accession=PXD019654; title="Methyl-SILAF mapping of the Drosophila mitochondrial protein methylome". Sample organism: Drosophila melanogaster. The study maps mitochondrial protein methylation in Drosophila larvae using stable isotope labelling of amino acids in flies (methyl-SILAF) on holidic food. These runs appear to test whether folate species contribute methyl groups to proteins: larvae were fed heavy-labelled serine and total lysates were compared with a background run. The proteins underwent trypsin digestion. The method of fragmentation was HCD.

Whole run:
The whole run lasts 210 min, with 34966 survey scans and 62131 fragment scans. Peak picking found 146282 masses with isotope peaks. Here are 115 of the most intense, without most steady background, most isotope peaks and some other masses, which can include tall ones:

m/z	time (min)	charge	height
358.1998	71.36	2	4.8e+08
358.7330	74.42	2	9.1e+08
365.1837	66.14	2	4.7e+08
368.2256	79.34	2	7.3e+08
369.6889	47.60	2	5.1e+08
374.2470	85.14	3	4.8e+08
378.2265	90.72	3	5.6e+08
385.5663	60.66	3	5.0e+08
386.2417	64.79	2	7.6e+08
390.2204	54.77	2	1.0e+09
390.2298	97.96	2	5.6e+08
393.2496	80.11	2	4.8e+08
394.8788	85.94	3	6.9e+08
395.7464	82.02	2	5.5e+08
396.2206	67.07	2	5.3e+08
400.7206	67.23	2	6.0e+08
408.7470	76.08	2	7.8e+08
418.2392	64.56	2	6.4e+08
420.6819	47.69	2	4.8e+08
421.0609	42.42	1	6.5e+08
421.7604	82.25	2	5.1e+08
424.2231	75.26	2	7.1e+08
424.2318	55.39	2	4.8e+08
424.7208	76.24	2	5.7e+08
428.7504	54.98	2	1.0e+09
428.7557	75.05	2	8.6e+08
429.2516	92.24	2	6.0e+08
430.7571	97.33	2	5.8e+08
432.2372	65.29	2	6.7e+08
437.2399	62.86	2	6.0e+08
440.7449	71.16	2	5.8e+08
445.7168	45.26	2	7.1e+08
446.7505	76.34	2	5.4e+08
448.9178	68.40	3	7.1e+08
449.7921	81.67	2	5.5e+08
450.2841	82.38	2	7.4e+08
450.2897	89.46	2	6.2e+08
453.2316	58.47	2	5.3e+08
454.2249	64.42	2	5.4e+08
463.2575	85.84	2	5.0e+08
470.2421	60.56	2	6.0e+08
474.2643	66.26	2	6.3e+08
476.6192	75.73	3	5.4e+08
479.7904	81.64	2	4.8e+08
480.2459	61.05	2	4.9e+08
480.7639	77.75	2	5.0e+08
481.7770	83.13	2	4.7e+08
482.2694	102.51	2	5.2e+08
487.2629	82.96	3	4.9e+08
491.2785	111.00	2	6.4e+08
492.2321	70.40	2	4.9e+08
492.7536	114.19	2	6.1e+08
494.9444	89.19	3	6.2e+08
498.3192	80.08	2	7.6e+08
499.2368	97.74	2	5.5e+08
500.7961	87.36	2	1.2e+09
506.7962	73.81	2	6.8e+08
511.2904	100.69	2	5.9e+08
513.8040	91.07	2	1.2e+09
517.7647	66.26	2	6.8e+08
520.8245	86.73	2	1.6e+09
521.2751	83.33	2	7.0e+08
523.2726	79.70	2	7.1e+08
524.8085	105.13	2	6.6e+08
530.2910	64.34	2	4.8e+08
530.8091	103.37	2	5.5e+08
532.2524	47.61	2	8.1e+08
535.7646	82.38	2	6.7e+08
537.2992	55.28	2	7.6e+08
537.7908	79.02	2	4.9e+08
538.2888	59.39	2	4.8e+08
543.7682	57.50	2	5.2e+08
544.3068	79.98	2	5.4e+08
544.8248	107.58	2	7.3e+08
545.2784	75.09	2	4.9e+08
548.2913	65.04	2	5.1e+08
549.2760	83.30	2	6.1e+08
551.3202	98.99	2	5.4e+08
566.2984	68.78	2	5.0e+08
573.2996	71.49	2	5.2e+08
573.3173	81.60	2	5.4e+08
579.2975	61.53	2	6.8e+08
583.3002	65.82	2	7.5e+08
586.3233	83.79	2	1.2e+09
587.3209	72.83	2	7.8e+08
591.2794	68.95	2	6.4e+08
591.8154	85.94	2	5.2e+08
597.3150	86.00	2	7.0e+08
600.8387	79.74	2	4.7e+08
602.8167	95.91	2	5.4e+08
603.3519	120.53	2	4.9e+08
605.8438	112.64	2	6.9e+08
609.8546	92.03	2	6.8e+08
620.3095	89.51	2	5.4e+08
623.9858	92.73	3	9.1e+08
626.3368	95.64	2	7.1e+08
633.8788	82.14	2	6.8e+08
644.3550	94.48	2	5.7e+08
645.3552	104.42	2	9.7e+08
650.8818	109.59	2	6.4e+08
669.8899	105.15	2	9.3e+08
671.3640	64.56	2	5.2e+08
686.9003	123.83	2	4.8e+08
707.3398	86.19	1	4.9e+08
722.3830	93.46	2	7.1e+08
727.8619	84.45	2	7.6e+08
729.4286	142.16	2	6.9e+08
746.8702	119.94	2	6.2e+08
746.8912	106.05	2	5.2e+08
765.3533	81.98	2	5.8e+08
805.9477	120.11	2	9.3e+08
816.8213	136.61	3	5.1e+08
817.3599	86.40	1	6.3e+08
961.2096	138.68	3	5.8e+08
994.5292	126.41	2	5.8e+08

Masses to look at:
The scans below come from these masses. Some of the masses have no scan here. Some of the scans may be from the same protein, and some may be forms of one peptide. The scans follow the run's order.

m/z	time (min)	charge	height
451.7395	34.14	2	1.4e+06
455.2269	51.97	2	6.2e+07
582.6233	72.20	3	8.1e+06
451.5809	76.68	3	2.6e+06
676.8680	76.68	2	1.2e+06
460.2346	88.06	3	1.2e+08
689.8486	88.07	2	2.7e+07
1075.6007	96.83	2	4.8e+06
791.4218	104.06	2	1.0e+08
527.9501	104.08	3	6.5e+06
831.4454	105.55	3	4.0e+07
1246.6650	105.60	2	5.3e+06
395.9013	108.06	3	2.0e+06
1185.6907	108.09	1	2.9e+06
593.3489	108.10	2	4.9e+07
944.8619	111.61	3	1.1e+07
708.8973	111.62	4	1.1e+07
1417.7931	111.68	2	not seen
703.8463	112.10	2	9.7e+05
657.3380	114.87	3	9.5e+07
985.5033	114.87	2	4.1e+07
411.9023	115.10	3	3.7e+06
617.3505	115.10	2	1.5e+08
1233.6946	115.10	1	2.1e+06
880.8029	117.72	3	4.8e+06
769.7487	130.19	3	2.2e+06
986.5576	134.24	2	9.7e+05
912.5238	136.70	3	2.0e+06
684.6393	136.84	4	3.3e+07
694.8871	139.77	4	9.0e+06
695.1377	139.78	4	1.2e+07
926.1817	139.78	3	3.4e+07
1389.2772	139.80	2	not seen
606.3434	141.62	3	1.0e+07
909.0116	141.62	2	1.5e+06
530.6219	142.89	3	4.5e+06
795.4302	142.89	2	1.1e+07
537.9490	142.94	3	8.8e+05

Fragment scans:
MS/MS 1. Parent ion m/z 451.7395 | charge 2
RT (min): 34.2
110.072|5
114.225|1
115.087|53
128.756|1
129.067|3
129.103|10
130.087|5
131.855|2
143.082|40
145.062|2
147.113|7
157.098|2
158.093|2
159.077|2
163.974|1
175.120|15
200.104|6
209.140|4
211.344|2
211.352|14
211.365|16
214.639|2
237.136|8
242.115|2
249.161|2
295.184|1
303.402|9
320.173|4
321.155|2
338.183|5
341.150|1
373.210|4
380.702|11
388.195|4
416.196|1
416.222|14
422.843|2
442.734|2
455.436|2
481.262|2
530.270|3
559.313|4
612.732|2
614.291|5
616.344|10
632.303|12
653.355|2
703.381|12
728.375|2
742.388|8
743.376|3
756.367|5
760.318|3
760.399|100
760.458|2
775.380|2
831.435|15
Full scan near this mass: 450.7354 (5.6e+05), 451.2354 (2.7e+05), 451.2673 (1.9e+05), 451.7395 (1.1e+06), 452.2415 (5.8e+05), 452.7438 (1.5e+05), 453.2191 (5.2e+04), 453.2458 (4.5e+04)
Proposed sequence: AAGSSRPEK, 99%
Matched peaks: y(7) (760.399) | a(2) (115.087) | b(2) (143.082) | y(8) (831.435) | y(8) 2+ (416.222) | y(6) (703.381) | y(7) 2+ (380.702) | y(1)-H2O (129.103) | y(5) (616.344) | y(7)-H2O (742.388) | y(1) (147.113) | b(3) (200.104) | y(1)-NH3 (130.087) | b(8) (756.367) | internal GSSR (388.195) | y(3) (373.210) | internal AG (129.067) | y(7)-NH3 (743.376) | b(6) (530.270) | internal GS (145.062) | prec-H2O 2+ (442.734) | a(8) (728.375)

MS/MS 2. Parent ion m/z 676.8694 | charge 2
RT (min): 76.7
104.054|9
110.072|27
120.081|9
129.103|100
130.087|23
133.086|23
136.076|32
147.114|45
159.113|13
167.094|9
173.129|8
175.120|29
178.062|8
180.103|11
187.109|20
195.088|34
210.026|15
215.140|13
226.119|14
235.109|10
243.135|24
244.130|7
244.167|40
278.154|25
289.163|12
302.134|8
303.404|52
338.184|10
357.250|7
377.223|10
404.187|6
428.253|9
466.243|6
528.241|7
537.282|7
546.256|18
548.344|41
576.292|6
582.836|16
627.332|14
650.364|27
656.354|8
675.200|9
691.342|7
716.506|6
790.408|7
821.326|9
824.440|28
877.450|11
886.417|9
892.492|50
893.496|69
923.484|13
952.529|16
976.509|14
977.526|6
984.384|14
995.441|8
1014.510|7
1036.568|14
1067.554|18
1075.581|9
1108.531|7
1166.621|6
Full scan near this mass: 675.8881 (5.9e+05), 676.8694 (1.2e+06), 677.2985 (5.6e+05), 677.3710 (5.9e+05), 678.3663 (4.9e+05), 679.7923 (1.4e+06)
Proposed sequence: VSVDKGYQVVMK, 99%
Matched peaks: y(1)-H2O (129.103) | y(1) (147.114) | Imm-Y (136.076) | y(7) (824.440) | y(2) (278.154) | y(1)-NH3 (130.087) | b(2) (187.109) | y(9) (1067.554) | y(8) (952.529) | y(11) 2+ (627.332) | b(9) (976.509) | a(2) (159.113) | b(8) (877.450) | y(3) (377.223) | Imm-M (104.054) | b(10) (1075.581) | internal SVD (302.134) | y(10) (1166.621)

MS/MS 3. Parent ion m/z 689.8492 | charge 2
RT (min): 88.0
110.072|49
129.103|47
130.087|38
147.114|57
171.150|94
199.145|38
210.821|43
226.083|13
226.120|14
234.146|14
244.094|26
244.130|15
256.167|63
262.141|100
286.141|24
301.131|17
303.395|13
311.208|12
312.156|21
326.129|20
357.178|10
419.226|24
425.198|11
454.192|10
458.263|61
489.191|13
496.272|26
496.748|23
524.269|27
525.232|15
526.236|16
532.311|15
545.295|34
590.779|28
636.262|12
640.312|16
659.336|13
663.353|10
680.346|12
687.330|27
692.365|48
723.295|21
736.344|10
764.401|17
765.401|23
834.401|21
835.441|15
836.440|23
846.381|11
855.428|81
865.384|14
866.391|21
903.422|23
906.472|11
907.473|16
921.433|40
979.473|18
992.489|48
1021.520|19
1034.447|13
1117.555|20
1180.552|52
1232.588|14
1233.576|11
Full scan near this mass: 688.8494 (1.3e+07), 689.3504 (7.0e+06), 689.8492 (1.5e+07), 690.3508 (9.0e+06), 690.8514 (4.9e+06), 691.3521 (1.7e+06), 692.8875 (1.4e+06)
Proposed sequence: VVGMHYFSPVDK, 99%
Matched peaks: y(2) (262.141) | a(2) (171.150) | y(7) (855.428) | b(3) (256.167) | y(4) (458.263) | y(1) (147.114) | y(10) (1180.552) | Imm-H (110.072) | y(6) (692.365) | y(8) (992.489) | y(1)-H2O (129.103) | b(8) (921.433) | b(2) (199.145) | y(1)-NH3 (130.087) | y(5) (545.295) | y(10) 2+ (590.779) | b(5) (524.269) | b(6) (687.330) | a(5) (496.272) | b(8)-H2O (903.422) | y(8) 2+ (496.748) | b(7) (834.401) | internal PVD (312.156) | internal GMH (326.129) | b(10) (1117.555) | internal HY (301.131) | y(11) 2+ (640.312) | y(2)-H2O (244.130) | b(11) (1232.588) | internal GMHY (489.191) | a(6) (659.336) | internal VGMH (425.198)

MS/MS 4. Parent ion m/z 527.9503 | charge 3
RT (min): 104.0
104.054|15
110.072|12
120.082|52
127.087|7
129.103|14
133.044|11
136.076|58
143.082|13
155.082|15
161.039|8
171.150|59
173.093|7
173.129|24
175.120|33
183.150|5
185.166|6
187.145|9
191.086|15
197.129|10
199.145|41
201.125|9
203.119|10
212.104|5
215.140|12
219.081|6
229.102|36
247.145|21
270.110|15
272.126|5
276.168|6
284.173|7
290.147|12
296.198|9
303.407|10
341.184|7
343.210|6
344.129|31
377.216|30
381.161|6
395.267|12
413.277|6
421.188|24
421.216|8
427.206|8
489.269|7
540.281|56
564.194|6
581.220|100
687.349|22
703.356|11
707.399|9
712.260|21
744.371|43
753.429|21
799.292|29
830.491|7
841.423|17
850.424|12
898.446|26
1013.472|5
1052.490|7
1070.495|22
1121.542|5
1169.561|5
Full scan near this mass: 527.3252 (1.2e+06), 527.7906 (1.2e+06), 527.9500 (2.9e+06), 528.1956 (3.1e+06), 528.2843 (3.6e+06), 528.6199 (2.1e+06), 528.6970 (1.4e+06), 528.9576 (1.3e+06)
Proposed sequence: VVITVGDGPGFYTTR, 99%
Matched peaks: a(2) (171.150) | Imm-Y (136.076) | y(4) (540.281) | Imm-F (120.082) | y(6) (744.371) | b(2) (199.145) | y(1) (175.120) | y(3) (377.216) | y(8) (898.446) | internal TV-CO (173.129) | y(5) (687.349) | y(10) (1070.495) | y(7) (841.423) | internal GP (155.082) | internal DGP (270.110) | internal IT (215.140) | b(4)-H2O (395.267) | internal IT-H2O (197.129) | internal TV (201.125) | internal IT-CO (187.145) | y(7) 2+ (421.216) | y(10)-H2O (1052.490) | internal GP-CO (127.087) | b(4) (413.277) | y(2) (276.168) | internal VGD (272.126) | internal GPG (212.104) | y(9) (1013.472) | y(11) (1169.561)

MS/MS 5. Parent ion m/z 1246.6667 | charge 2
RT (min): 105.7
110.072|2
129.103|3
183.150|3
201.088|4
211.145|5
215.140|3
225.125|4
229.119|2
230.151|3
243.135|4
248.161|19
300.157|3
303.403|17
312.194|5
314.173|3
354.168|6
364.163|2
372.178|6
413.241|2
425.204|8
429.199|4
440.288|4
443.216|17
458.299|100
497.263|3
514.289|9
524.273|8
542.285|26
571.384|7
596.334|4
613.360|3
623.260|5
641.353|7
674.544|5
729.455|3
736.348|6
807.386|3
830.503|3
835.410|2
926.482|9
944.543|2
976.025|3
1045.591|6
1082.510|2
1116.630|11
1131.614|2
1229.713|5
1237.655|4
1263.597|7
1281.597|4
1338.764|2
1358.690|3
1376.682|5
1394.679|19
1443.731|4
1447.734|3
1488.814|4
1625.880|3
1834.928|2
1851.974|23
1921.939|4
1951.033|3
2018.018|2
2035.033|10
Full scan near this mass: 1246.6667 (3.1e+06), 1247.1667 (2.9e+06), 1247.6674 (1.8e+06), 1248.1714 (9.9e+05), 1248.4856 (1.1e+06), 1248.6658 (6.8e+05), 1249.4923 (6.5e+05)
Proposed sequence: ELEAVVPEHC(cam)VIATNTSAIPITK, 99%
Matched peaks: y(4) (458.299) | b(5) (542.285) | y(17) (1851.974) | y(2) (248.161) | b(4) (443.216) | y(11) (1116.630) | b(19) (2035.033) | y(17) 2+ (926.482) | a(5) (514.289) | b(4)-H2O (425.204) | b(5)-H2O (524.273) | b(11) (1263.597) | y(5) (571.384) | b(6) (641.353) | b(3) (372.178) | y(10) (1045.591) | b(3)-H2O (354.168) | internal PEHC(cam)VI (736.348) | b(12) (1376.682) | y(12) (1229.713) | internal IP (211.145) | internal PIT (312.194) | internal PEHC(cam)V (623.260) | b(2)-H2O (225.125) | b(2) (243.135) | internal EA (201.088) | prec-H2O 2+ (1237.655) | y(4)-H2O (440.288) | y(14) (1488.814) | b(18) (1921.939) | internal LEA (314.173) | y(1)-H2O (129.103) | y(15) (1625.880) | y(2)-H2O (230.151) | b(12)-H2O (1358.690) | y(7) (729.455) | a(6) (613.360) | y(18) 2+ (976.025) | b(13) (1447.734) | a(2) (215.140) | internal IP-CO (183.150) | internal EAV (300.157) | y(18) (1951.033) | y(8) (830.503) | y(17)-NH3 (1834.928) | b(19)-NH3 (2018.018) | y(9) (944.543) | internal LEAV (413.241) | Imm-H (110.072) | internal PEH (364.163)

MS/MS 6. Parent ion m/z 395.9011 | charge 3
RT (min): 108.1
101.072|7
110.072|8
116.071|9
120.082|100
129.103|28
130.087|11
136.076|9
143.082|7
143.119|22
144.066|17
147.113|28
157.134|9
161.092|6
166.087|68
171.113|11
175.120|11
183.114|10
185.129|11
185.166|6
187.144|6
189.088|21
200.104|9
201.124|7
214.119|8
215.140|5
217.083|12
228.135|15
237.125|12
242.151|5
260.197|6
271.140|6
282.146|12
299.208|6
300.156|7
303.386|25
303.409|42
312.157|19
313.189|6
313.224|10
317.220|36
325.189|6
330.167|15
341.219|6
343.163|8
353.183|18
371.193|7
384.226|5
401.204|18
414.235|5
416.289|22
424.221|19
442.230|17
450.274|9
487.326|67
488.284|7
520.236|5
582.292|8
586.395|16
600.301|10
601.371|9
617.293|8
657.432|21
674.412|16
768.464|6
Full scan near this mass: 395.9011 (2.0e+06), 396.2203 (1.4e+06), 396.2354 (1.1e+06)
Proposed sequence: DTIAQAVAVGLK, 99%
Matched peaks: y(5) (487.326) | y(3) (317.220) | y(1) (147.113) | y(1)-H2O (129.103) | y(4) (416.289) | a(2) (189.088) | y(7) (657.432) | b(3)-H2O (312.157) | b(4) (401.204) | y(6) (586.395) | b(3) (330.167) | internal AVG (228.135) | b(2) (217.083) | y(1)-NH3 (130.087) | b(6) (600.301) | b(6)-H2O (582.292) | Imm-Q (101.072) | internal AVAV (341.219) | y(2) (260.197) | y(3)-H2O (299.208) | internal IAQ (313.189) | y(8)-NH3 (768.464) | internal AQA (271.140) | internal AVA (242.151) | internal IAQA (384.226) | internal TIAQ (414.235)

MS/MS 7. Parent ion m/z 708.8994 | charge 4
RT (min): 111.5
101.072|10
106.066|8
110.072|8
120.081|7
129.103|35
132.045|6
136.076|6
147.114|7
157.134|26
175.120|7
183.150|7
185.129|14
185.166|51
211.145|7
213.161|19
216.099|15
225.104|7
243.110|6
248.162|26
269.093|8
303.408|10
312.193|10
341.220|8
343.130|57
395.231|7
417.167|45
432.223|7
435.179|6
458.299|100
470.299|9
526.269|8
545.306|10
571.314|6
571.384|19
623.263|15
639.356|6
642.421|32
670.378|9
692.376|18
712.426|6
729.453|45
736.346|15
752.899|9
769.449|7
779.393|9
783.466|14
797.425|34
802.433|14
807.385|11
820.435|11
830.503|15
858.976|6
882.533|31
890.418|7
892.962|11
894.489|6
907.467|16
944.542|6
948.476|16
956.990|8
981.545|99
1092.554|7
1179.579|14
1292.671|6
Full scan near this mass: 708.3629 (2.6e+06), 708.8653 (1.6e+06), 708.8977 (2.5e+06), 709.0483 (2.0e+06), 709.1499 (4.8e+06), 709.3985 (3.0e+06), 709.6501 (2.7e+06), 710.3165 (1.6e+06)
Against scan 5, this peptide measures about 340.25 Da heavier. The peaks in common include scan 5's y(2), y(4), y(5), y(7), y(8) and y(9). Moved by the same mass: that scan's b(3) to 712.426 (b(6) here), b(4) to 783.466 (b(7) here), b(5) to 882.533 (b(8) here).
Proposed sequence: VIKELEAVVPEHC(cam)VIATNTSAIPITK, 99%
Matched peaks: y(4) (458.299) | a(2) (185.166) | y(7) (729.453) | y(1)-H2O (129.103) | y(6) (642.421) | b(8) (882.533) | y(2) (248.162) | b(2) (213.161) | y(5) (571.384) | y(8) (830.503) | internal PEHC(cam)VI (736.346) | internal PEHC(cam)V (623.263) | b(7) (783.466) | b(14) 2+ (802.433) | internal PIT (312.193) | b(4) (470.299) | b(13) 2+ (752.899) | Imm-H (110.072) | y(1) (147.114) | b(15) 2+ (858.976) | y(9) (944.542) | b(6) (712.426) | b(16) 2+ (894.489)

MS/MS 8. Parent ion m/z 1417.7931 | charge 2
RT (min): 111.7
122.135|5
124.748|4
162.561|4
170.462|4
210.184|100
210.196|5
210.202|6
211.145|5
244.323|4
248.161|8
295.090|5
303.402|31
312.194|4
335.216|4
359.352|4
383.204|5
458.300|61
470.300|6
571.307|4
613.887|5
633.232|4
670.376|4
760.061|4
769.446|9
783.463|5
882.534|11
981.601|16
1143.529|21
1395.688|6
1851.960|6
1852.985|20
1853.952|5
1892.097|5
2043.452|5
Proposed sequence: VIKELEAVVPEHC(cam)VIATNTSAIPITK selected as M+2, 60%; alternatively anything else, 40%
Matched peaks: y(4) (458.300) | b(9) (981.601) | b(8) (882.534) | y(2) (248.161) | y(17) (1851.960) | b(4) (470.300) | b(7) (783.463) | internal PIT (312.194)

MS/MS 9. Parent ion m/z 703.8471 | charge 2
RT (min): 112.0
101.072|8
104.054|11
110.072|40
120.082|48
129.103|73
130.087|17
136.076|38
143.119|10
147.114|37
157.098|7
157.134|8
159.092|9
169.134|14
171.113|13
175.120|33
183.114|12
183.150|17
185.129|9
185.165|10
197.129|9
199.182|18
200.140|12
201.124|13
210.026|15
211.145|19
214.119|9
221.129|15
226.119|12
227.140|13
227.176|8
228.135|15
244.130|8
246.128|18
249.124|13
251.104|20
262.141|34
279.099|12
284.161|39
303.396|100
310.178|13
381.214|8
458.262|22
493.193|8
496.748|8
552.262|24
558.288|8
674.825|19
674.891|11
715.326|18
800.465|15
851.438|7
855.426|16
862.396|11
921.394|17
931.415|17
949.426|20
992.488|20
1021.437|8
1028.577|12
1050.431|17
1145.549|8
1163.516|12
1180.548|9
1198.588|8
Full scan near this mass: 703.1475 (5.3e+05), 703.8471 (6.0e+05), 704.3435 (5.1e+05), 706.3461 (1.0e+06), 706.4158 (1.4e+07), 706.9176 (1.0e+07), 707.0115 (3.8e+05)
Against scan 3, the neutral mass is about 28.00 Da heavier. Recurring here: that scan's y(1), y(2), y(4), y(7), y(8), y(8) 2+ and y(10). Moved by the same mass: that scan's b(2) to 227.140, b(3) to 284.161, b(5) to 552.262, b(6) to 715.326, b(7) to 862.396.
Proposed sequence: (fo)-VVGMHYFSPVDK, 85%; alternatively anything else, 15%
Matched peaks: y(1)-H2O (129.103) | Imm-F (120.082) | Imm-H (110.072) | b(3) (284.161) | Imm-Y (136.076) | y(1) (147.114) | y(2) (262.141) | b(5) (552.262) | y(4) (458.262) | b(8) (949.426) | y(8) (992.488) | b(6) (715.326) | y(1)-NH3 (130.087) | b(8)-H2O (931.415) | y(7) (855.426) | internal PV-CO (169.134) | b(2) (227.140) | y(10)-NH3 (1163.516) | Imm-M (104.054) | b(7) (862.396) | internal PV (197.129) | y(10) (1180.548) | b(10) (1145.549) | y(2)-H2O (244.130) | y(8) 2+ (496.748) | internal VG (157.098)

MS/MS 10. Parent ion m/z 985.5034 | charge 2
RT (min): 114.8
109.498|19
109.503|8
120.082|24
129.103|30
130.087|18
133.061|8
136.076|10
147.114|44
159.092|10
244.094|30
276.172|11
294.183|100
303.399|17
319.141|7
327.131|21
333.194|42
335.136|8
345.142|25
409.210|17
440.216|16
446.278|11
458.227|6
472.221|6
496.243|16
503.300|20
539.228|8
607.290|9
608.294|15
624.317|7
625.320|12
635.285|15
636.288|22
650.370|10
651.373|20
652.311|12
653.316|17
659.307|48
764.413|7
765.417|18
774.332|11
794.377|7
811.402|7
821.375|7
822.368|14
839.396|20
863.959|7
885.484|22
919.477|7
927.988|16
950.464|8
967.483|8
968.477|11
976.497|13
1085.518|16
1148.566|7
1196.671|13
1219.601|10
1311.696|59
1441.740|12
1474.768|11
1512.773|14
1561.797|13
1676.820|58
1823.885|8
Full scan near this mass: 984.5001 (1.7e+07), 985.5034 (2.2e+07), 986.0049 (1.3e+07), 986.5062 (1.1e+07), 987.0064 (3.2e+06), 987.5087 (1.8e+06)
Proposed sequence: DQTLASLRPTLDYSDFK, 99%
Matched peaks: y(2) (294.183) | b(12) (1311.696) | b(15) (1676.820) | y(5) (659.307) | y(1) (147.114) | y(1)-H2O (129.103) | b(2) (244.094) | b(3) (345.142) | Imm-F (120.082) | b(8) (885.484) | b(3)-H2O (327.131) | y(1)-NH3 (130.087) | y(3) (409.210) | y(4) (496.243) | y(16) 2+ (927.988) | y(9) (1085.518) | b(4)-H2O (440.216) | y(13) (1512.773) | b(11) (1196.671) | prec-H2O 2+ (976.497) | b(14) (1561.797) | y(12) (1441.740) | y(6) (774.332) | y(2)-H2O (276.172) | b(13) (1474.768) | Imm-Y (136.076) | b(16) (1823.885) | y(16)-NH3 2+ (919.477) | y(15) 2+ (863.959) | b(4) (458.227)

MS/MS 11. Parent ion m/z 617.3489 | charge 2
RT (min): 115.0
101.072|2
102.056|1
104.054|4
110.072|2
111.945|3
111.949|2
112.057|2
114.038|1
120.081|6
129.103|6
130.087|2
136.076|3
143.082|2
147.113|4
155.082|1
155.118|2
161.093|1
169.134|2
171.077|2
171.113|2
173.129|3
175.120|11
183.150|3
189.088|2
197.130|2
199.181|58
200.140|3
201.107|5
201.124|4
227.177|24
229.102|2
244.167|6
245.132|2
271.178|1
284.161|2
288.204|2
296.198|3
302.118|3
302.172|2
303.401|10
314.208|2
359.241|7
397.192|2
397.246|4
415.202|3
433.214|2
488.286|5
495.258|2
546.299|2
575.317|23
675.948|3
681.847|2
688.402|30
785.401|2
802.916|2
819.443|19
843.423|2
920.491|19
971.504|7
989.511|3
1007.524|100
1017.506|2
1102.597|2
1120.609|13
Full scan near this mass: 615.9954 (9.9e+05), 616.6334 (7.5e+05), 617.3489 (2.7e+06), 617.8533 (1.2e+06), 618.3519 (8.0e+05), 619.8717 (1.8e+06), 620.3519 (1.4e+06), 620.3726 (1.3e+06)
Proposed sequence: ILSTMLSEAIR, 99%
Matched peaks: y(9) (1007.524) | a(2) (199.181) | y(6) (688.402) | b(2) (227.177) | y(5) (575.317) | y(8) (920.491) | y(7) (819.443) | y(10) (1120.609) | y(1) (175.120) | y(3) (359.241) | y(4) (488.286) | internal LS (201.124) | Imm-M (104.054) | b(4)-H2O (397.246) | b(3)-H2O (296.198) | y(9)-H2O (989.511) | internal LS-CO (173.129) | b(3) (314.208) | internal LSTM (433.214) | internal LST-H2O (284.161) | internal ST-H2O (171.077) | y(10)-H2O (1102.597) | internal LST (302.172) | b(5) (546.299) | internal ML (245.132) | y(9)-H2O 2+ (495.258) | y(2) (288.204) | internal ST (189.088) | internal ST-CO (161.093) | Imm-E (102.056) | y(2)-NH3 (271.178)

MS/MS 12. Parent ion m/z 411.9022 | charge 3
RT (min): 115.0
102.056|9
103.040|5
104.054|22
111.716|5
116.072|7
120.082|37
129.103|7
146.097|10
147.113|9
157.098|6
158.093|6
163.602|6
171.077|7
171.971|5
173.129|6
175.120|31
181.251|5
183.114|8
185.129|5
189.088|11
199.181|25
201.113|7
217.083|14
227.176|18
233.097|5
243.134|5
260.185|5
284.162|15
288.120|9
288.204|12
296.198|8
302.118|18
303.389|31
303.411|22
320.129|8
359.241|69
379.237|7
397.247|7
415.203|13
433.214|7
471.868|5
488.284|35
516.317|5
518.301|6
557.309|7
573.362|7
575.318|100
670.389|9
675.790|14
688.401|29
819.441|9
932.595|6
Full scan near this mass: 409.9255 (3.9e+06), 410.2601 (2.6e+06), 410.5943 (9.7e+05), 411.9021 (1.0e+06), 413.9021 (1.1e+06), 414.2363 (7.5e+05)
The same neutral mass as scan 11, in a different charge state and at about the same time. Recurring here: scan 11's b(2), y(1), y(2), y(3), y(4), y(5), y(6) and y(7).
Proposed sequence: ILSTMLSEAIR, 99%
Matched peaks: y(5) (575.318) | y(3) (359.241) | y(4) (488.284) | y(1) (175.120) | y(6) (688.401) | a(2) (199.181) | Imm-M (104.054) | internal STM-H2O (302.118) | b(2) (227.176) | internal SE (217.083) | y(2) (288.204) | internal ST (189.088) | internal SEA (288.120) | y(7) (819.441) | y(6)-H2O (670.389) | Imm-E (102.056) | internal STM (320.129) | b(3)-H2O (296.198) | b(4)-H2O (397.247) | internal LSTM (433.214) | y(5)-H2O (557.309) | internal ST-H2O (171.077) | y(1)-NH3 (158.093) | internal TM (233.097) | internal AI (185.129)

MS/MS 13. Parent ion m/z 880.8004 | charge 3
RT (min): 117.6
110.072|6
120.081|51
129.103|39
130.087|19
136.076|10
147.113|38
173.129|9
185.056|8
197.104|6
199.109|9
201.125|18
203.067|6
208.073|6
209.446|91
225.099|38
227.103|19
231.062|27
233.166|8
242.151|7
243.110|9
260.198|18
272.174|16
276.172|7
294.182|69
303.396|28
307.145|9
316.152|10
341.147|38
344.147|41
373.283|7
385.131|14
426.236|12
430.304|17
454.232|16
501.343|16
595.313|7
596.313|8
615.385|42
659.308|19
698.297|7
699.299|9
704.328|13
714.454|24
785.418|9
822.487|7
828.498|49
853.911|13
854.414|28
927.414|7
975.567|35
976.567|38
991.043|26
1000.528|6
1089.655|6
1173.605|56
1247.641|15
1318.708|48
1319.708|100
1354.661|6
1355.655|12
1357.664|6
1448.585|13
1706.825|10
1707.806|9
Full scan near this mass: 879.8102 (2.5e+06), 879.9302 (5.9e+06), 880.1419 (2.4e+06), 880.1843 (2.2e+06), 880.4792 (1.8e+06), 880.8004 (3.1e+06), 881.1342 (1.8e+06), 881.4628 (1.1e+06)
Proposed sequence: ISALERDQTLASLRPTLDYSDFK selected as M+1, 60%; alternatively anything else, 40%
Matched peaks: y(2) (294.182) | b(21) 2+ (1173.605) | Imm-F (120.081) | y(1)-H2O (129.103) | y(1) (147.113) | b(18) 2+ (991.043) | y(1)-NH3 (130.087) | y(5) (659.308) | b(2) (201.125) | Imm-Y (136.076) | b(7) (785.418) | a(2) (173.129) | y(2)-H2O (276.172)

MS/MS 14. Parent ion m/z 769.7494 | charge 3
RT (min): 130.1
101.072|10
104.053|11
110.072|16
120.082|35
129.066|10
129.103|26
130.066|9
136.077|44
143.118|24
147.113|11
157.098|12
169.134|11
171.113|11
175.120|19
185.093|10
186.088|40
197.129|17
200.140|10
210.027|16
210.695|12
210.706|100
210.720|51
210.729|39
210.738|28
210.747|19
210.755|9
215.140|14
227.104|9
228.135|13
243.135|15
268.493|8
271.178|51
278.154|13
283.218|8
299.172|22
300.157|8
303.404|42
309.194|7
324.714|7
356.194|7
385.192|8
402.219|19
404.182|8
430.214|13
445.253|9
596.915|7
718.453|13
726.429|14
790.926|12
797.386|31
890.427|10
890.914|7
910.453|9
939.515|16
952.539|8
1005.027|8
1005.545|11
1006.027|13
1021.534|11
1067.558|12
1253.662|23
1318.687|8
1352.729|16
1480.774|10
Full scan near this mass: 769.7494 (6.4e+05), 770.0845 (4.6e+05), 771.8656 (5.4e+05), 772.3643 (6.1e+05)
Compared with scan 2, the neutral mass is about 954.50 Da heavier. Shared peaks include scan 2's y(1), y(2), y(8) and y(9).
Proposed sequence: GAGLMGAGIVQVSVDKGYQVVMK, 99%
Matched peaks: a(4) (271.178) | Imm-Y (136.077) | b(3) (186.088) | y(1)-H2O (129.103) | y(11) (1253.662) | b(4) (299.172) | a(5) (402.219) | y(12) (1352.729) | y(18) 2+ (939.515) | b(5) (430.214) | y(2) (278.154) | y(9) (1067.558) | y(1) (147.113) | Imm-M (104.053) | a(2) (101.072) | b(2) (129.066) | y(19) 2+ (1005.027) | y(8) (952.539)

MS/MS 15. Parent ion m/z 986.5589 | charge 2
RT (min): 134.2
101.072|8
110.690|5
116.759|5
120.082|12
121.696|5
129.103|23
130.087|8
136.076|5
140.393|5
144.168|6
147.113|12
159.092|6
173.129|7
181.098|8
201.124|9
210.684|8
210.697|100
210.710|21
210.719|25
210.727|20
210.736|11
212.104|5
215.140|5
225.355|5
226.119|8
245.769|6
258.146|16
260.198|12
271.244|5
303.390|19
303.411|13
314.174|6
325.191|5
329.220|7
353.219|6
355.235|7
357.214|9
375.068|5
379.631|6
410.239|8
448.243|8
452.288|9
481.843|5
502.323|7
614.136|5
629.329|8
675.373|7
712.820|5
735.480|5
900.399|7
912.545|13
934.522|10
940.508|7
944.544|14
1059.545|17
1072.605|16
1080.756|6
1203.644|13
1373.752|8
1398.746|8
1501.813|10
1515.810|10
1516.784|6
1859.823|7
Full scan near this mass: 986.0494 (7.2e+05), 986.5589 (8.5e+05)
Proposed sequence: TVGVLGAGLMGAGIVQVSVDK selected as M+1, 99%
Matched peaks: y(1)-H2O (129.103) | y(11) (1072.605) | b(3) (258.146) | y(9) (944.544) | y(12) (1203.644) | y(1) (147.113) | y(16) (1501.813) | b(5)-H2O (452.288) | b(4) (357.214) | b(2) (201.124) | Imm-Q (101.072) | y(4) (448.243) | y(14) (1373.752) | y(1)-NH3 (130.087) | y(6) (675.373) | a(2) (173.129) | a(4) (329.220)

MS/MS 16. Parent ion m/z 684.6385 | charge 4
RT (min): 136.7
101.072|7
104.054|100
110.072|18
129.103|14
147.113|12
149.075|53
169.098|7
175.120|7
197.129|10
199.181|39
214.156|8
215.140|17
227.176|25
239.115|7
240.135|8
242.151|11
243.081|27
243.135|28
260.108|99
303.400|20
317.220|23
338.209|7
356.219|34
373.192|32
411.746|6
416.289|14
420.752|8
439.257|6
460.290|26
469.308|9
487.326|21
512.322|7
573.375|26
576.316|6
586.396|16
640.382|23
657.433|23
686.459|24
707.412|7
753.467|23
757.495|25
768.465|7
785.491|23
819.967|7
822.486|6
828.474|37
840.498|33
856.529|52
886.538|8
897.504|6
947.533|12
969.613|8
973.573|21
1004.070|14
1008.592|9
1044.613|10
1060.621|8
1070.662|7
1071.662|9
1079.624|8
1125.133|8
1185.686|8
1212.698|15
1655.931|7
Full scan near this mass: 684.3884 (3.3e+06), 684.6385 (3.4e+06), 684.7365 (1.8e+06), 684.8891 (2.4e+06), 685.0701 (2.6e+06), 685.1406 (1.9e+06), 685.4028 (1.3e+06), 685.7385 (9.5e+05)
Proposed sequence: MQLLEIITHPGTSKDTIAQAVAVGLK selected as M+1, 99%
Matched peaks: Imm-M (104.054) | b(2) (260.108) | y(9) (856.529) | internal LL-CO (199.181) | y(17) 2+ (828.474) | internal LLE (356.219) | b(3) (373.192) | internal LE (243.135) | b(2)-NH3 (243.081) | internal LL (227.176) | y(3) (317.220) | y(8) (785.491) | y(7) (657.433) | y(5) (487.326) | Imm-H (110.072) | internal IT (215.140) | y(6) (586.396) | y(1)-H2O (129.103) | y(20) 2+ (1004.070) | y(4) (416.289) | y(1) (147.113) | y(19) 2+ (947.533) | internal QL (242.151) | internal IT-H2O (197.129) | internal LLEI (469.308) | y(11) isotope (1071.662) | y(22) 2+ (1125.133) | y(10) (969.613) | y(21) 2+ (1060.621) | y(12) (1185.686) | internal QL-CO (214.156) | internal TH (239.115) | y(17) (1655.931) | internal LLE-H2O (338.209) | y(17)-NH3 2+ (819.967) | y(8)-NH3 (768.465) | y(11) (1070.662) | y(21) 3+ (707.412) | Imm-Q (101.072)

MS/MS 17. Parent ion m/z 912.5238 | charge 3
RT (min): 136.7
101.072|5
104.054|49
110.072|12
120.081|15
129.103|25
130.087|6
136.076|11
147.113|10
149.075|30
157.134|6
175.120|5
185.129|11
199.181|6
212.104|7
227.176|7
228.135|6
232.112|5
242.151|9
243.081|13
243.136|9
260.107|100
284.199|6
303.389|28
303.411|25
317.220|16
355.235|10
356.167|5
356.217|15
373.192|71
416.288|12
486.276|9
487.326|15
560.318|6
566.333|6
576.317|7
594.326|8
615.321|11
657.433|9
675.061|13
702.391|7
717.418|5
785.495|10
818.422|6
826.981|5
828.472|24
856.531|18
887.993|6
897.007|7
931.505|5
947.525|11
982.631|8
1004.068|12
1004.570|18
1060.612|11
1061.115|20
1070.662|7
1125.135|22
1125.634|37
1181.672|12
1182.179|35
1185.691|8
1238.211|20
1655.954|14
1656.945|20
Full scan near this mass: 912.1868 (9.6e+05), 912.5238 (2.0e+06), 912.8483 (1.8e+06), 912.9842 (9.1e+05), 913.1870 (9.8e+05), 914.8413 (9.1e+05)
Proposed sequence: MQLLEIITHPGTSKDTIAQAVAVGLK selected as M+1, 90%
Matched peaks: b(2) (260.107) | b(3) (373.192) | Imm-M (104.054) | y(22) 2+ isotope (1125.634) | y(23) 2+ isotope (1182.179) | y(1)-H2O (129.103) | y(17) 2+ (828.472) | y(22) 2+ (1125.135) | y(24) 2+ (1238.211) | y(17) isotope (1656.945) | y(21) 2+ isotope (1061.115) | y(20) 2+ isotope (1004.570) | y(9) (856.531) | y(3) (317.220) | y(5) (487.326) | internal LLE (356.217) | y(17) (1655.954) | b(2)-NH3 (243.081) | Imm-H (110.072) | y(23) 2+ (1181.672) | y(4) (416.288) | y(20) 2+ (1004.068) | internal IA (185.129) | y(21) 2+ (1060.612) | y(19) 2+ (947.525) | b(5) (615.321) | y(8) (785.495) | internal QLL (355.235) | y(1) (147.113) | internal QL (242.151) | internal LE (243.136) | b(4) (486.276) | y(7) (657.433) | y(12) (1185.691) | internal LL (227.176) | y(11) (1070.662) | y(18) 2+ (897.007) | internal IA-CO (157.134) | internal AVG (228.135) | internal LL-CO (199.181) | y(18)-H2O 2+ (887.993) | y(1)-NH3 (130.087) | b(3)-NH3 (356.167) | a(2) (232.112) | Imm-Q (101.072)

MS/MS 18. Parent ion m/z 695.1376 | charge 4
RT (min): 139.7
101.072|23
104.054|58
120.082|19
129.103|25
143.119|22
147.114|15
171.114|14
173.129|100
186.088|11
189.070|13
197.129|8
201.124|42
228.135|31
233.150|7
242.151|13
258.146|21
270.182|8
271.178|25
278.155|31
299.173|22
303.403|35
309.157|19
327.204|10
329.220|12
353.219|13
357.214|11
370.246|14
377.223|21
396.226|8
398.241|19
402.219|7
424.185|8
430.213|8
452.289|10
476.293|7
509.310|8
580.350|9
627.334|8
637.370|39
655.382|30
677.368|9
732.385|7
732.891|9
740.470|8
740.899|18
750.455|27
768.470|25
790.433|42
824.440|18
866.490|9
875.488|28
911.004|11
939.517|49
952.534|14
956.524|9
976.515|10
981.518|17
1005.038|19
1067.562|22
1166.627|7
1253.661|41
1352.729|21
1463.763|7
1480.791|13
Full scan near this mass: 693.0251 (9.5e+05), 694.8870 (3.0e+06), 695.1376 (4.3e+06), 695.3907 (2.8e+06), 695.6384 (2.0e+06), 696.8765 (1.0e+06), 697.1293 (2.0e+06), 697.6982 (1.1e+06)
Proposed sequence: TVGVLGAGLMGAGIVQVSVDKGYQVVMK selected as M+1, 99%
Matched peaks: a(2) (173.129) | Imm-M (104.054) | y(18) 2+ (939.517) | y(14) 2+ (790.433) | b(2) (201.124) | y(11) (1253.661) | b(8)-H2O (637.370) | internal VQ (228.135) | y(2) (278.155) | b(8) (655.382) | y(16) 2+ (875.488) | b(9)-H2O (750.455) | y(1)-H2O (129.103) | b(9) (768.470) | Imm-Q (101.072) | internal LGAG (299.173) | y(9) (1067.562) | internal LG-CO (143.119) | y(3) (377.223) | b(3) (258.146) | y(12) (1352.729) | internal GIVQ (398.241) | y(19) 2+ (1005.038) | y(7) (824.440) | y(13) 2+ (740.899) | y(1) (147.114) | y(8) (952.534) | internal LG (171.114) | internal MG (189.070) | y(13) (1480.791) | internal LGA (242.151) | a(4) (329.220) | internal GAG (186.088) | b(4) (357.214) | y(17) 2+ (911.004) | b(5)-H2O (452.289) | internal VQV (327.204) | b(7)-H2O (580.350) | y(13)-NH3 2+ isotope (732.891) | b(11) (956.524) | b(6)-H2O (509.310) | y(11) 2+ (627.334) | internal GVL (270.182) | a(9) (740.470) | y(13)-NH3 (1463.763) | y(4) (476.293) | y(13)-NH3 2+ (732.385) | y(10) (1166.627)

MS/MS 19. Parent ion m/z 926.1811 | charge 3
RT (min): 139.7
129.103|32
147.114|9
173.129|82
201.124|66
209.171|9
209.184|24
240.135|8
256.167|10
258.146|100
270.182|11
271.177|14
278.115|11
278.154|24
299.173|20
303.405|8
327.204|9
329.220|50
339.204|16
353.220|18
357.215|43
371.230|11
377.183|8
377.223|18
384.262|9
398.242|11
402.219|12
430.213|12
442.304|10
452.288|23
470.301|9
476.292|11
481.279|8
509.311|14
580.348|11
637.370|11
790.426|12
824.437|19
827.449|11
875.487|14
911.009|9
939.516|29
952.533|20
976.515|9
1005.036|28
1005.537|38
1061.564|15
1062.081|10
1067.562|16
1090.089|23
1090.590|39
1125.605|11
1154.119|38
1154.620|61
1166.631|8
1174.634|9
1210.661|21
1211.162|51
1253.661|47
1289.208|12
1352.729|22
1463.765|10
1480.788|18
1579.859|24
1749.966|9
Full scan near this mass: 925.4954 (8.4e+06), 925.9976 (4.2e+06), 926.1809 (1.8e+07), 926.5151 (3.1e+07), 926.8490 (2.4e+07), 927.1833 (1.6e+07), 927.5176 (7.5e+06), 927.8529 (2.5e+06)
Compared with scan 14, the neutral mass is about 469.30 Da heavier. The peaks in common include scan 14's y(1), y(2), y(8), y(9), y(11), y(12), y(18) 2+ and y(19) 2+.
Proposed sequence: TVGVLGAGLMGAGIVQVSVDKGYQVVMK, 99%
Matched peaks: b(3) (258.146) | a(2) (173.129) | b(2) (201.124) | y(23) 2+ isotope (1154.620) | y(24) 2+ isotope (1211.162) | a(4) (329.220) | y(11) (1253.661) | b(4) (357.215) | y(21) 2+ isotope (1090.590) | y(19) 2+ isotope (1005.537) | y(23) 2+ (1154.119) | y(1)-H2O (129.103) | y(18) 2+ (939.516) | y(19) 2+ (1005.036) | y(2) (278.154) | y(14) (1579.859) | b(5)-H2O (452.288) | y(21) 2+ (1090.089) | y(12) (1352.729) | y(24) 2+ (1210.661) | internal LGAG (299.173) | y(8) (952.533) | y(7) (824.437) | y(13) (1480.788) | y(3) (377.223) | b(4)-H2O (339.204) | y(9) (1067.562) | b(6)-H2O (509.311) | y(16) 2+ (875.487) | y(14) 2+ (790.426) | b(7)-H2O (580.348) | internal GIVQ (398.242) | y(22) 2+ (1125.605) | b(8)-H2O (637.370) | y(4) (476.292) | internal GVL (270.182) | a(5) (442.304) | y(13)-NH3 (1463.765) | internal VGV (256.167) | y(1) (147.114) | b(5) (470.301) | internal VQV (327.204) | y(16) (1749.966) | y(17) 2+ (911.009) | b(3)-H2O (240.135) | y(10) (1166.631)

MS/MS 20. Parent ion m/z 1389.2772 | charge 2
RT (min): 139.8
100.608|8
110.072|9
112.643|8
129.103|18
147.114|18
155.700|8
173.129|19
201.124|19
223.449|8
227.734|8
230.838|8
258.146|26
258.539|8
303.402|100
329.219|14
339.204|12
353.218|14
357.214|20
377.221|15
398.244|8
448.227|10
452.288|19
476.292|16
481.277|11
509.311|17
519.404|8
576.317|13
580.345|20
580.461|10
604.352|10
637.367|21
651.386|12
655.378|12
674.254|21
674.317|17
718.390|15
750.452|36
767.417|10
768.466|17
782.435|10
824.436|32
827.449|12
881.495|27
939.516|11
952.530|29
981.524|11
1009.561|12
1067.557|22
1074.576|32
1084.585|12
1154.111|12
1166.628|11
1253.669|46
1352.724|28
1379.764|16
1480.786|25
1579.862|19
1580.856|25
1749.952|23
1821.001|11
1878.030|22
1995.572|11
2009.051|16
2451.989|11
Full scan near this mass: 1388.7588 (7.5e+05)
Proposed sequence: TVGVLGAGLMGAGIVQVSVDKGYQVVMK selected as M+1, 90%
Matched peaks: y(11) (1253.669) | b(9)-H2O (750.452) | y(7) (824.436) | y(8) (952.530) | y(12) (1352.724) | b(10)-H2O (881.495) | b(3) (258.146) | y(14) isotope (1580.856) | y(13) (1480.786) | y(16) (1749.952) | y(9) (1067.557) | y(18) (1878.030) | b(8)-H2O (637.367) | b(4) (357.214) | b(7)-H2O (580.345) | b(2) (201.124) | b(5)-H2O (452.288) | a(2) (173.129) | y(14) (1579.862) | y(1) (147.114) | y(1)-H2O (129.103) | b(6)-H2O (509.311) | b(9) (768.466) | y(19) (2009.051) | y(4) (476.292) | prec-H2O 2+ (1379.764) | y(3) (377.221) | a(4) (329.219) | b(12)-H2O (1009.561) | b(4)-H2O (339.204) | b(8) (655.378) | y(23) 2+ (1154.111) | b(13) (1084.585) | y(10) (1166.628) | y(18) 2+ (939.516) | y(17) (1821.001) | y(5) (604.352) | y(6) (767.417) | internal GIVQ (398.244)

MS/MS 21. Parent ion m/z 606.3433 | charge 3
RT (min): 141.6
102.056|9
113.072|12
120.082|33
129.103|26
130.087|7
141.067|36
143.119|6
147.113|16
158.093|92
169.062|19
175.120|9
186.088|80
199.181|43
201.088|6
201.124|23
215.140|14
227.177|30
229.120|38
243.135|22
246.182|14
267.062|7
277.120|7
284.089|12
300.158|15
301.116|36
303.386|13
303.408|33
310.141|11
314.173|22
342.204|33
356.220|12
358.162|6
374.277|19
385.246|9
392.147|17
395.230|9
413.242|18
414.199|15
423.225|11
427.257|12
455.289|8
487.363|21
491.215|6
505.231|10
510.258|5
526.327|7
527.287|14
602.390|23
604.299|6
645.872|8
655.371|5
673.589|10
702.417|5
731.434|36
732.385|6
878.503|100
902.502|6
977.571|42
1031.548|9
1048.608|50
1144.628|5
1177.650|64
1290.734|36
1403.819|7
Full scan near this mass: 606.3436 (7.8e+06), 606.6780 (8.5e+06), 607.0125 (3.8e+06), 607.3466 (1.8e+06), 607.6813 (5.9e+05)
Proposed sequence: NADIIIEAVFEDIKVK, 99%
Matched peaks: y(7) (878.503) | a(2) (158.093) | b(2) (186.088) | y(10) (1177.650) | y(9) (1048.608) | internal II-CO (199.181) | y(8) (977.571) | internal DI (229.120) | y(11) (1290.734) | b(3) (301.116) | y(6) (731.434) | Imm-F (120.082) | internal DII (342.204) | internal II (227.177) | y(1)-H2O (129.103) | y(5) (602.390) | internal DI-CO (201.124) | internal IEA (314.173) | internal IE (243.135) | y(4) (487.363) | y(3) (374.277) | b(2)-NH3 (169.062) | internal ADII (413.242) | internal FED (392.147) | y(1) (147.113) | b(4) (414.199) | internal ADI (300.158) | y(2) (246.182) | b(5) (527.287) | internal IE-CO (215.140) | internal IIEA (427.257) | b(3)-NH3 (284.089) | internal IIE (356.220) | internal FEDI (505.231) | Imm-E (102.056) | y(11) 2+ (645.872) | internal DIII (455.289) | y(1)-NH3 (130.087) | y(12) (1403.819) | internal FE (277.120) | internal EA (201.088) | internal VFED (491.215) | internal EDI (358.162) | y(12) 2+ (702.417) | b(5)-NH3 (510.258)

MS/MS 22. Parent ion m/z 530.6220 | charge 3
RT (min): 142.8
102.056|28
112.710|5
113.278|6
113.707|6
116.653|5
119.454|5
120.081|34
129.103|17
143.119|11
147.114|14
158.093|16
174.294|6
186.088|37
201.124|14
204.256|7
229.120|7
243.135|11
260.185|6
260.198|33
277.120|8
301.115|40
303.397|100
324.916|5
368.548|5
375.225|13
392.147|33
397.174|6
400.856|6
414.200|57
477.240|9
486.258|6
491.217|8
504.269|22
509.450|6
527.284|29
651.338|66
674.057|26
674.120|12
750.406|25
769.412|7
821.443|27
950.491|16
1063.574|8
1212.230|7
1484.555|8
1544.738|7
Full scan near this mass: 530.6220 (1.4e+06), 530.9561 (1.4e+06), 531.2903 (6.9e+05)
Relative to scan 21, the neutral mass is about 227.16 Da lighter. Recurring here: that scan's b(2), b(3), b(4), b(5) and y(1). Moved by the same mass: scan 21's y(4) to 260.198 (y(2) here), y(5) to 375.225 (y(3) here), y(6) to 504.269 (y(4) here), y(7) to 651.338 (y(5) here), y(8) to 750.406 (y(6) here).
Proposed sequence: NADIIIEAVFEDIK, 99%
Matched peaks: y(5) (651.338) | b(4) (414.200) | b(3) (301.115) | b(2) (186.088) | Imm-F (120.081) | internal FED (392.147) | y(2) (260.198) | b(5) (527.284) | Imm-E (102.056) | y(7) (821.443) | y(6) (750.406) | y(4) (504.269) | y(1)-H2O (129.103) | a(2) (158.093) | y(8) (950.491) | internal DI-CO (201.124) | y(1) (147.114) | y(3) (375.225) | internal IE (243.135) | y(9) (1063.574) | internal VFED (491.217) | internal FE (277.120) | internal DI (229.120) | b(7) (769.412) | y(4)-H2O (486.258) | b(4)-NH3 (397.174)

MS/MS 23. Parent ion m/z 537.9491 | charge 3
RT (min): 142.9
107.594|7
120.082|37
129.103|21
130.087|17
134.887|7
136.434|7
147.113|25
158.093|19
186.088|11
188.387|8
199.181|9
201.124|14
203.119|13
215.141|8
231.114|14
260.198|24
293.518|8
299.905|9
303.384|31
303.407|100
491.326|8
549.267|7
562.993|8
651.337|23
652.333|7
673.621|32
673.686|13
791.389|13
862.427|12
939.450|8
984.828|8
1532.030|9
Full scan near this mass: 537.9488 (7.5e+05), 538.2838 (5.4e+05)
Compared with scan 22, this peptide measures about 21.98 Da heavier. The peaks in common include scan 22's b(2), y(1), y(2) and y(5). Moved by the same mass: scan 22's b(5) to 549.267, b(7) to 791.389.
Proposed sequence: NADIIIEAVFEDIK with a sodium ion in place of a proton (+21.982 Da); the site is not settled, 90%
Matched peaks: Imm-F (120.082) | y(1) (147.113) | y(2) (260.198) | y(5) (651.337) | y(1)-H2O (129.103) | a(2) (158.093) | y(1)-NH3 (130.087) | b(7) (791.389) | b(8) (862.427) | b(2) (186.088) | b(5) (549.267)

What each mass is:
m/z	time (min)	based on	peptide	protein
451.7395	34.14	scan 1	AAGSSRPEK	Mtpalpha
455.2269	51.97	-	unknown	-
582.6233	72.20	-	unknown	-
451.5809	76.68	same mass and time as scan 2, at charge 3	VSVDKGYQVVMK	Mtpalpha
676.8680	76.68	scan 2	VSVDKGYQVVMK	Mtpalpha
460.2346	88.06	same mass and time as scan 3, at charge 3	VVGMHYFSPVDK	Mtpalpha
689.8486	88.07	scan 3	VVGMHYFSPVDK	Mtpalpha
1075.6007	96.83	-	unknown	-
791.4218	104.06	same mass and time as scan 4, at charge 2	VVITVGDGPGFYTTR	Mtpalpha
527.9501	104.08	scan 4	VVITVGDGPGFYTTR	Mtpalpha
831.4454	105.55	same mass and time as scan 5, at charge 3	ELEAVVPEHC(cam)VIATNTSAIPITK	Mtpalpha
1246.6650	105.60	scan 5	ELEAVVPEHC(cam)VIATNTSAIPITK	Mtpalpha
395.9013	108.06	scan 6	DTIAQAVAVGLK	Mtpalpha
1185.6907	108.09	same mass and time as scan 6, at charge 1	DTIAQAVAVGLK	Mtpalpha
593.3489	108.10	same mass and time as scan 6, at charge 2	DTIAQAVAVGLK	Mtpalpha
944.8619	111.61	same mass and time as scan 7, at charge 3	VIKELEAVVPEHC(cam)VIATNTSAIPITK	Mtpalpha
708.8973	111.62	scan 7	VIKELEAVVPEHC(cam)VIATNTSAIPITK	Mtpalpha
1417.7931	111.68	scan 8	VIKELEAVVPEHC(cam)VIATNTSAIPITK selected as M+2 (uncertain)	Mtpalpha, if the peptide is right
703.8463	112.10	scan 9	(fo)-VVGMHYFSPVDK	Mtpalpha
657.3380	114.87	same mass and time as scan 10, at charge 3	DQTLASLRPTLDYSDFK	Mtpalpha
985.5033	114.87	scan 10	DQTLASLRPTLDYSDFK	Mtpalpha
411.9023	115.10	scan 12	ILSTMLSEAIR	Mtpalpha
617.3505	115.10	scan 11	ILSTMLSEAIR	Mtpalpha
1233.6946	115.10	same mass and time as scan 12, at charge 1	ILSTMLSEAIR	Mtpalpha
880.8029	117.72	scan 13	ISALERDQTLASLRPTLDYSDFK selected as M+1 (uncertain)	Mtpalpha, if the peptide is right
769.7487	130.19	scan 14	GAGLMGAGIVQVSVDKGYQVVMK	Mtpalpha
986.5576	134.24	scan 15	TVGVLGAGLMGAGIVQVSVDK selected as M+1	Mtpalpha
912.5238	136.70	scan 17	MQLLEIITHPGTSKDTIAQAVAVGLK selected as M+1	Mtpalpha
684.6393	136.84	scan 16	MQLLEIITHPGTSKDTIAQAVAVGLK selected as M+1	Mtpalpha
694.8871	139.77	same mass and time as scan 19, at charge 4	TVGVLGAGLMGAGIVQVSVDKGYQVVMK	Mtpalpha
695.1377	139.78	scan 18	TVGVLGAGLMGAGIVQVSVDKGYQVVMK selected as M+1	Mtpalpha
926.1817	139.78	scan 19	TVGVLGAGLMGAGIVQVSVDKGYQVVMK	Mtpalpha
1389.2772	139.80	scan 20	TVGVLGAGLMGAGIVQVSVDKGYQVVMK selected as M+1	Mtpalpha
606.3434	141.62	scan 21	NADIIIEAVFEDIKVK	Mtpalpha
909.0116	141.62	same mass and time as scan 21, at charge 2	NADIIIEAVFEDIKVK	Mtpalpha
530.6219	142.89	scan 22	NADIIIEAVFEDIK	Mtpalpha
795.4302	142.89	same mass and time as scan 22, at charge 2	NADIIIEAVFEDIK	Mtpalpha
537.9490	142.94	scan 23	NADIIIEAVFEDIK and a sodium ion in place of a proton (+21.982 Da), position not fixed by the fragments	Mtpalpha

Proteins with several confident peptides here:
- Scans 1, 2, 3, 4, 5, 6, 7, 9, 10, 11, 12, 14, 15, 16, 17, 18, 19, 20, 21, 22 and 23: 15 peptides of Trifunctional enzyme subunit alpha, mitochondrial (Mtpalpha, Q9V397). These scans cover residues 375-402, 435-467, 470-495, 497-543 and 547-572 of its 783 residues. Scans 8 and 13 may belong here too.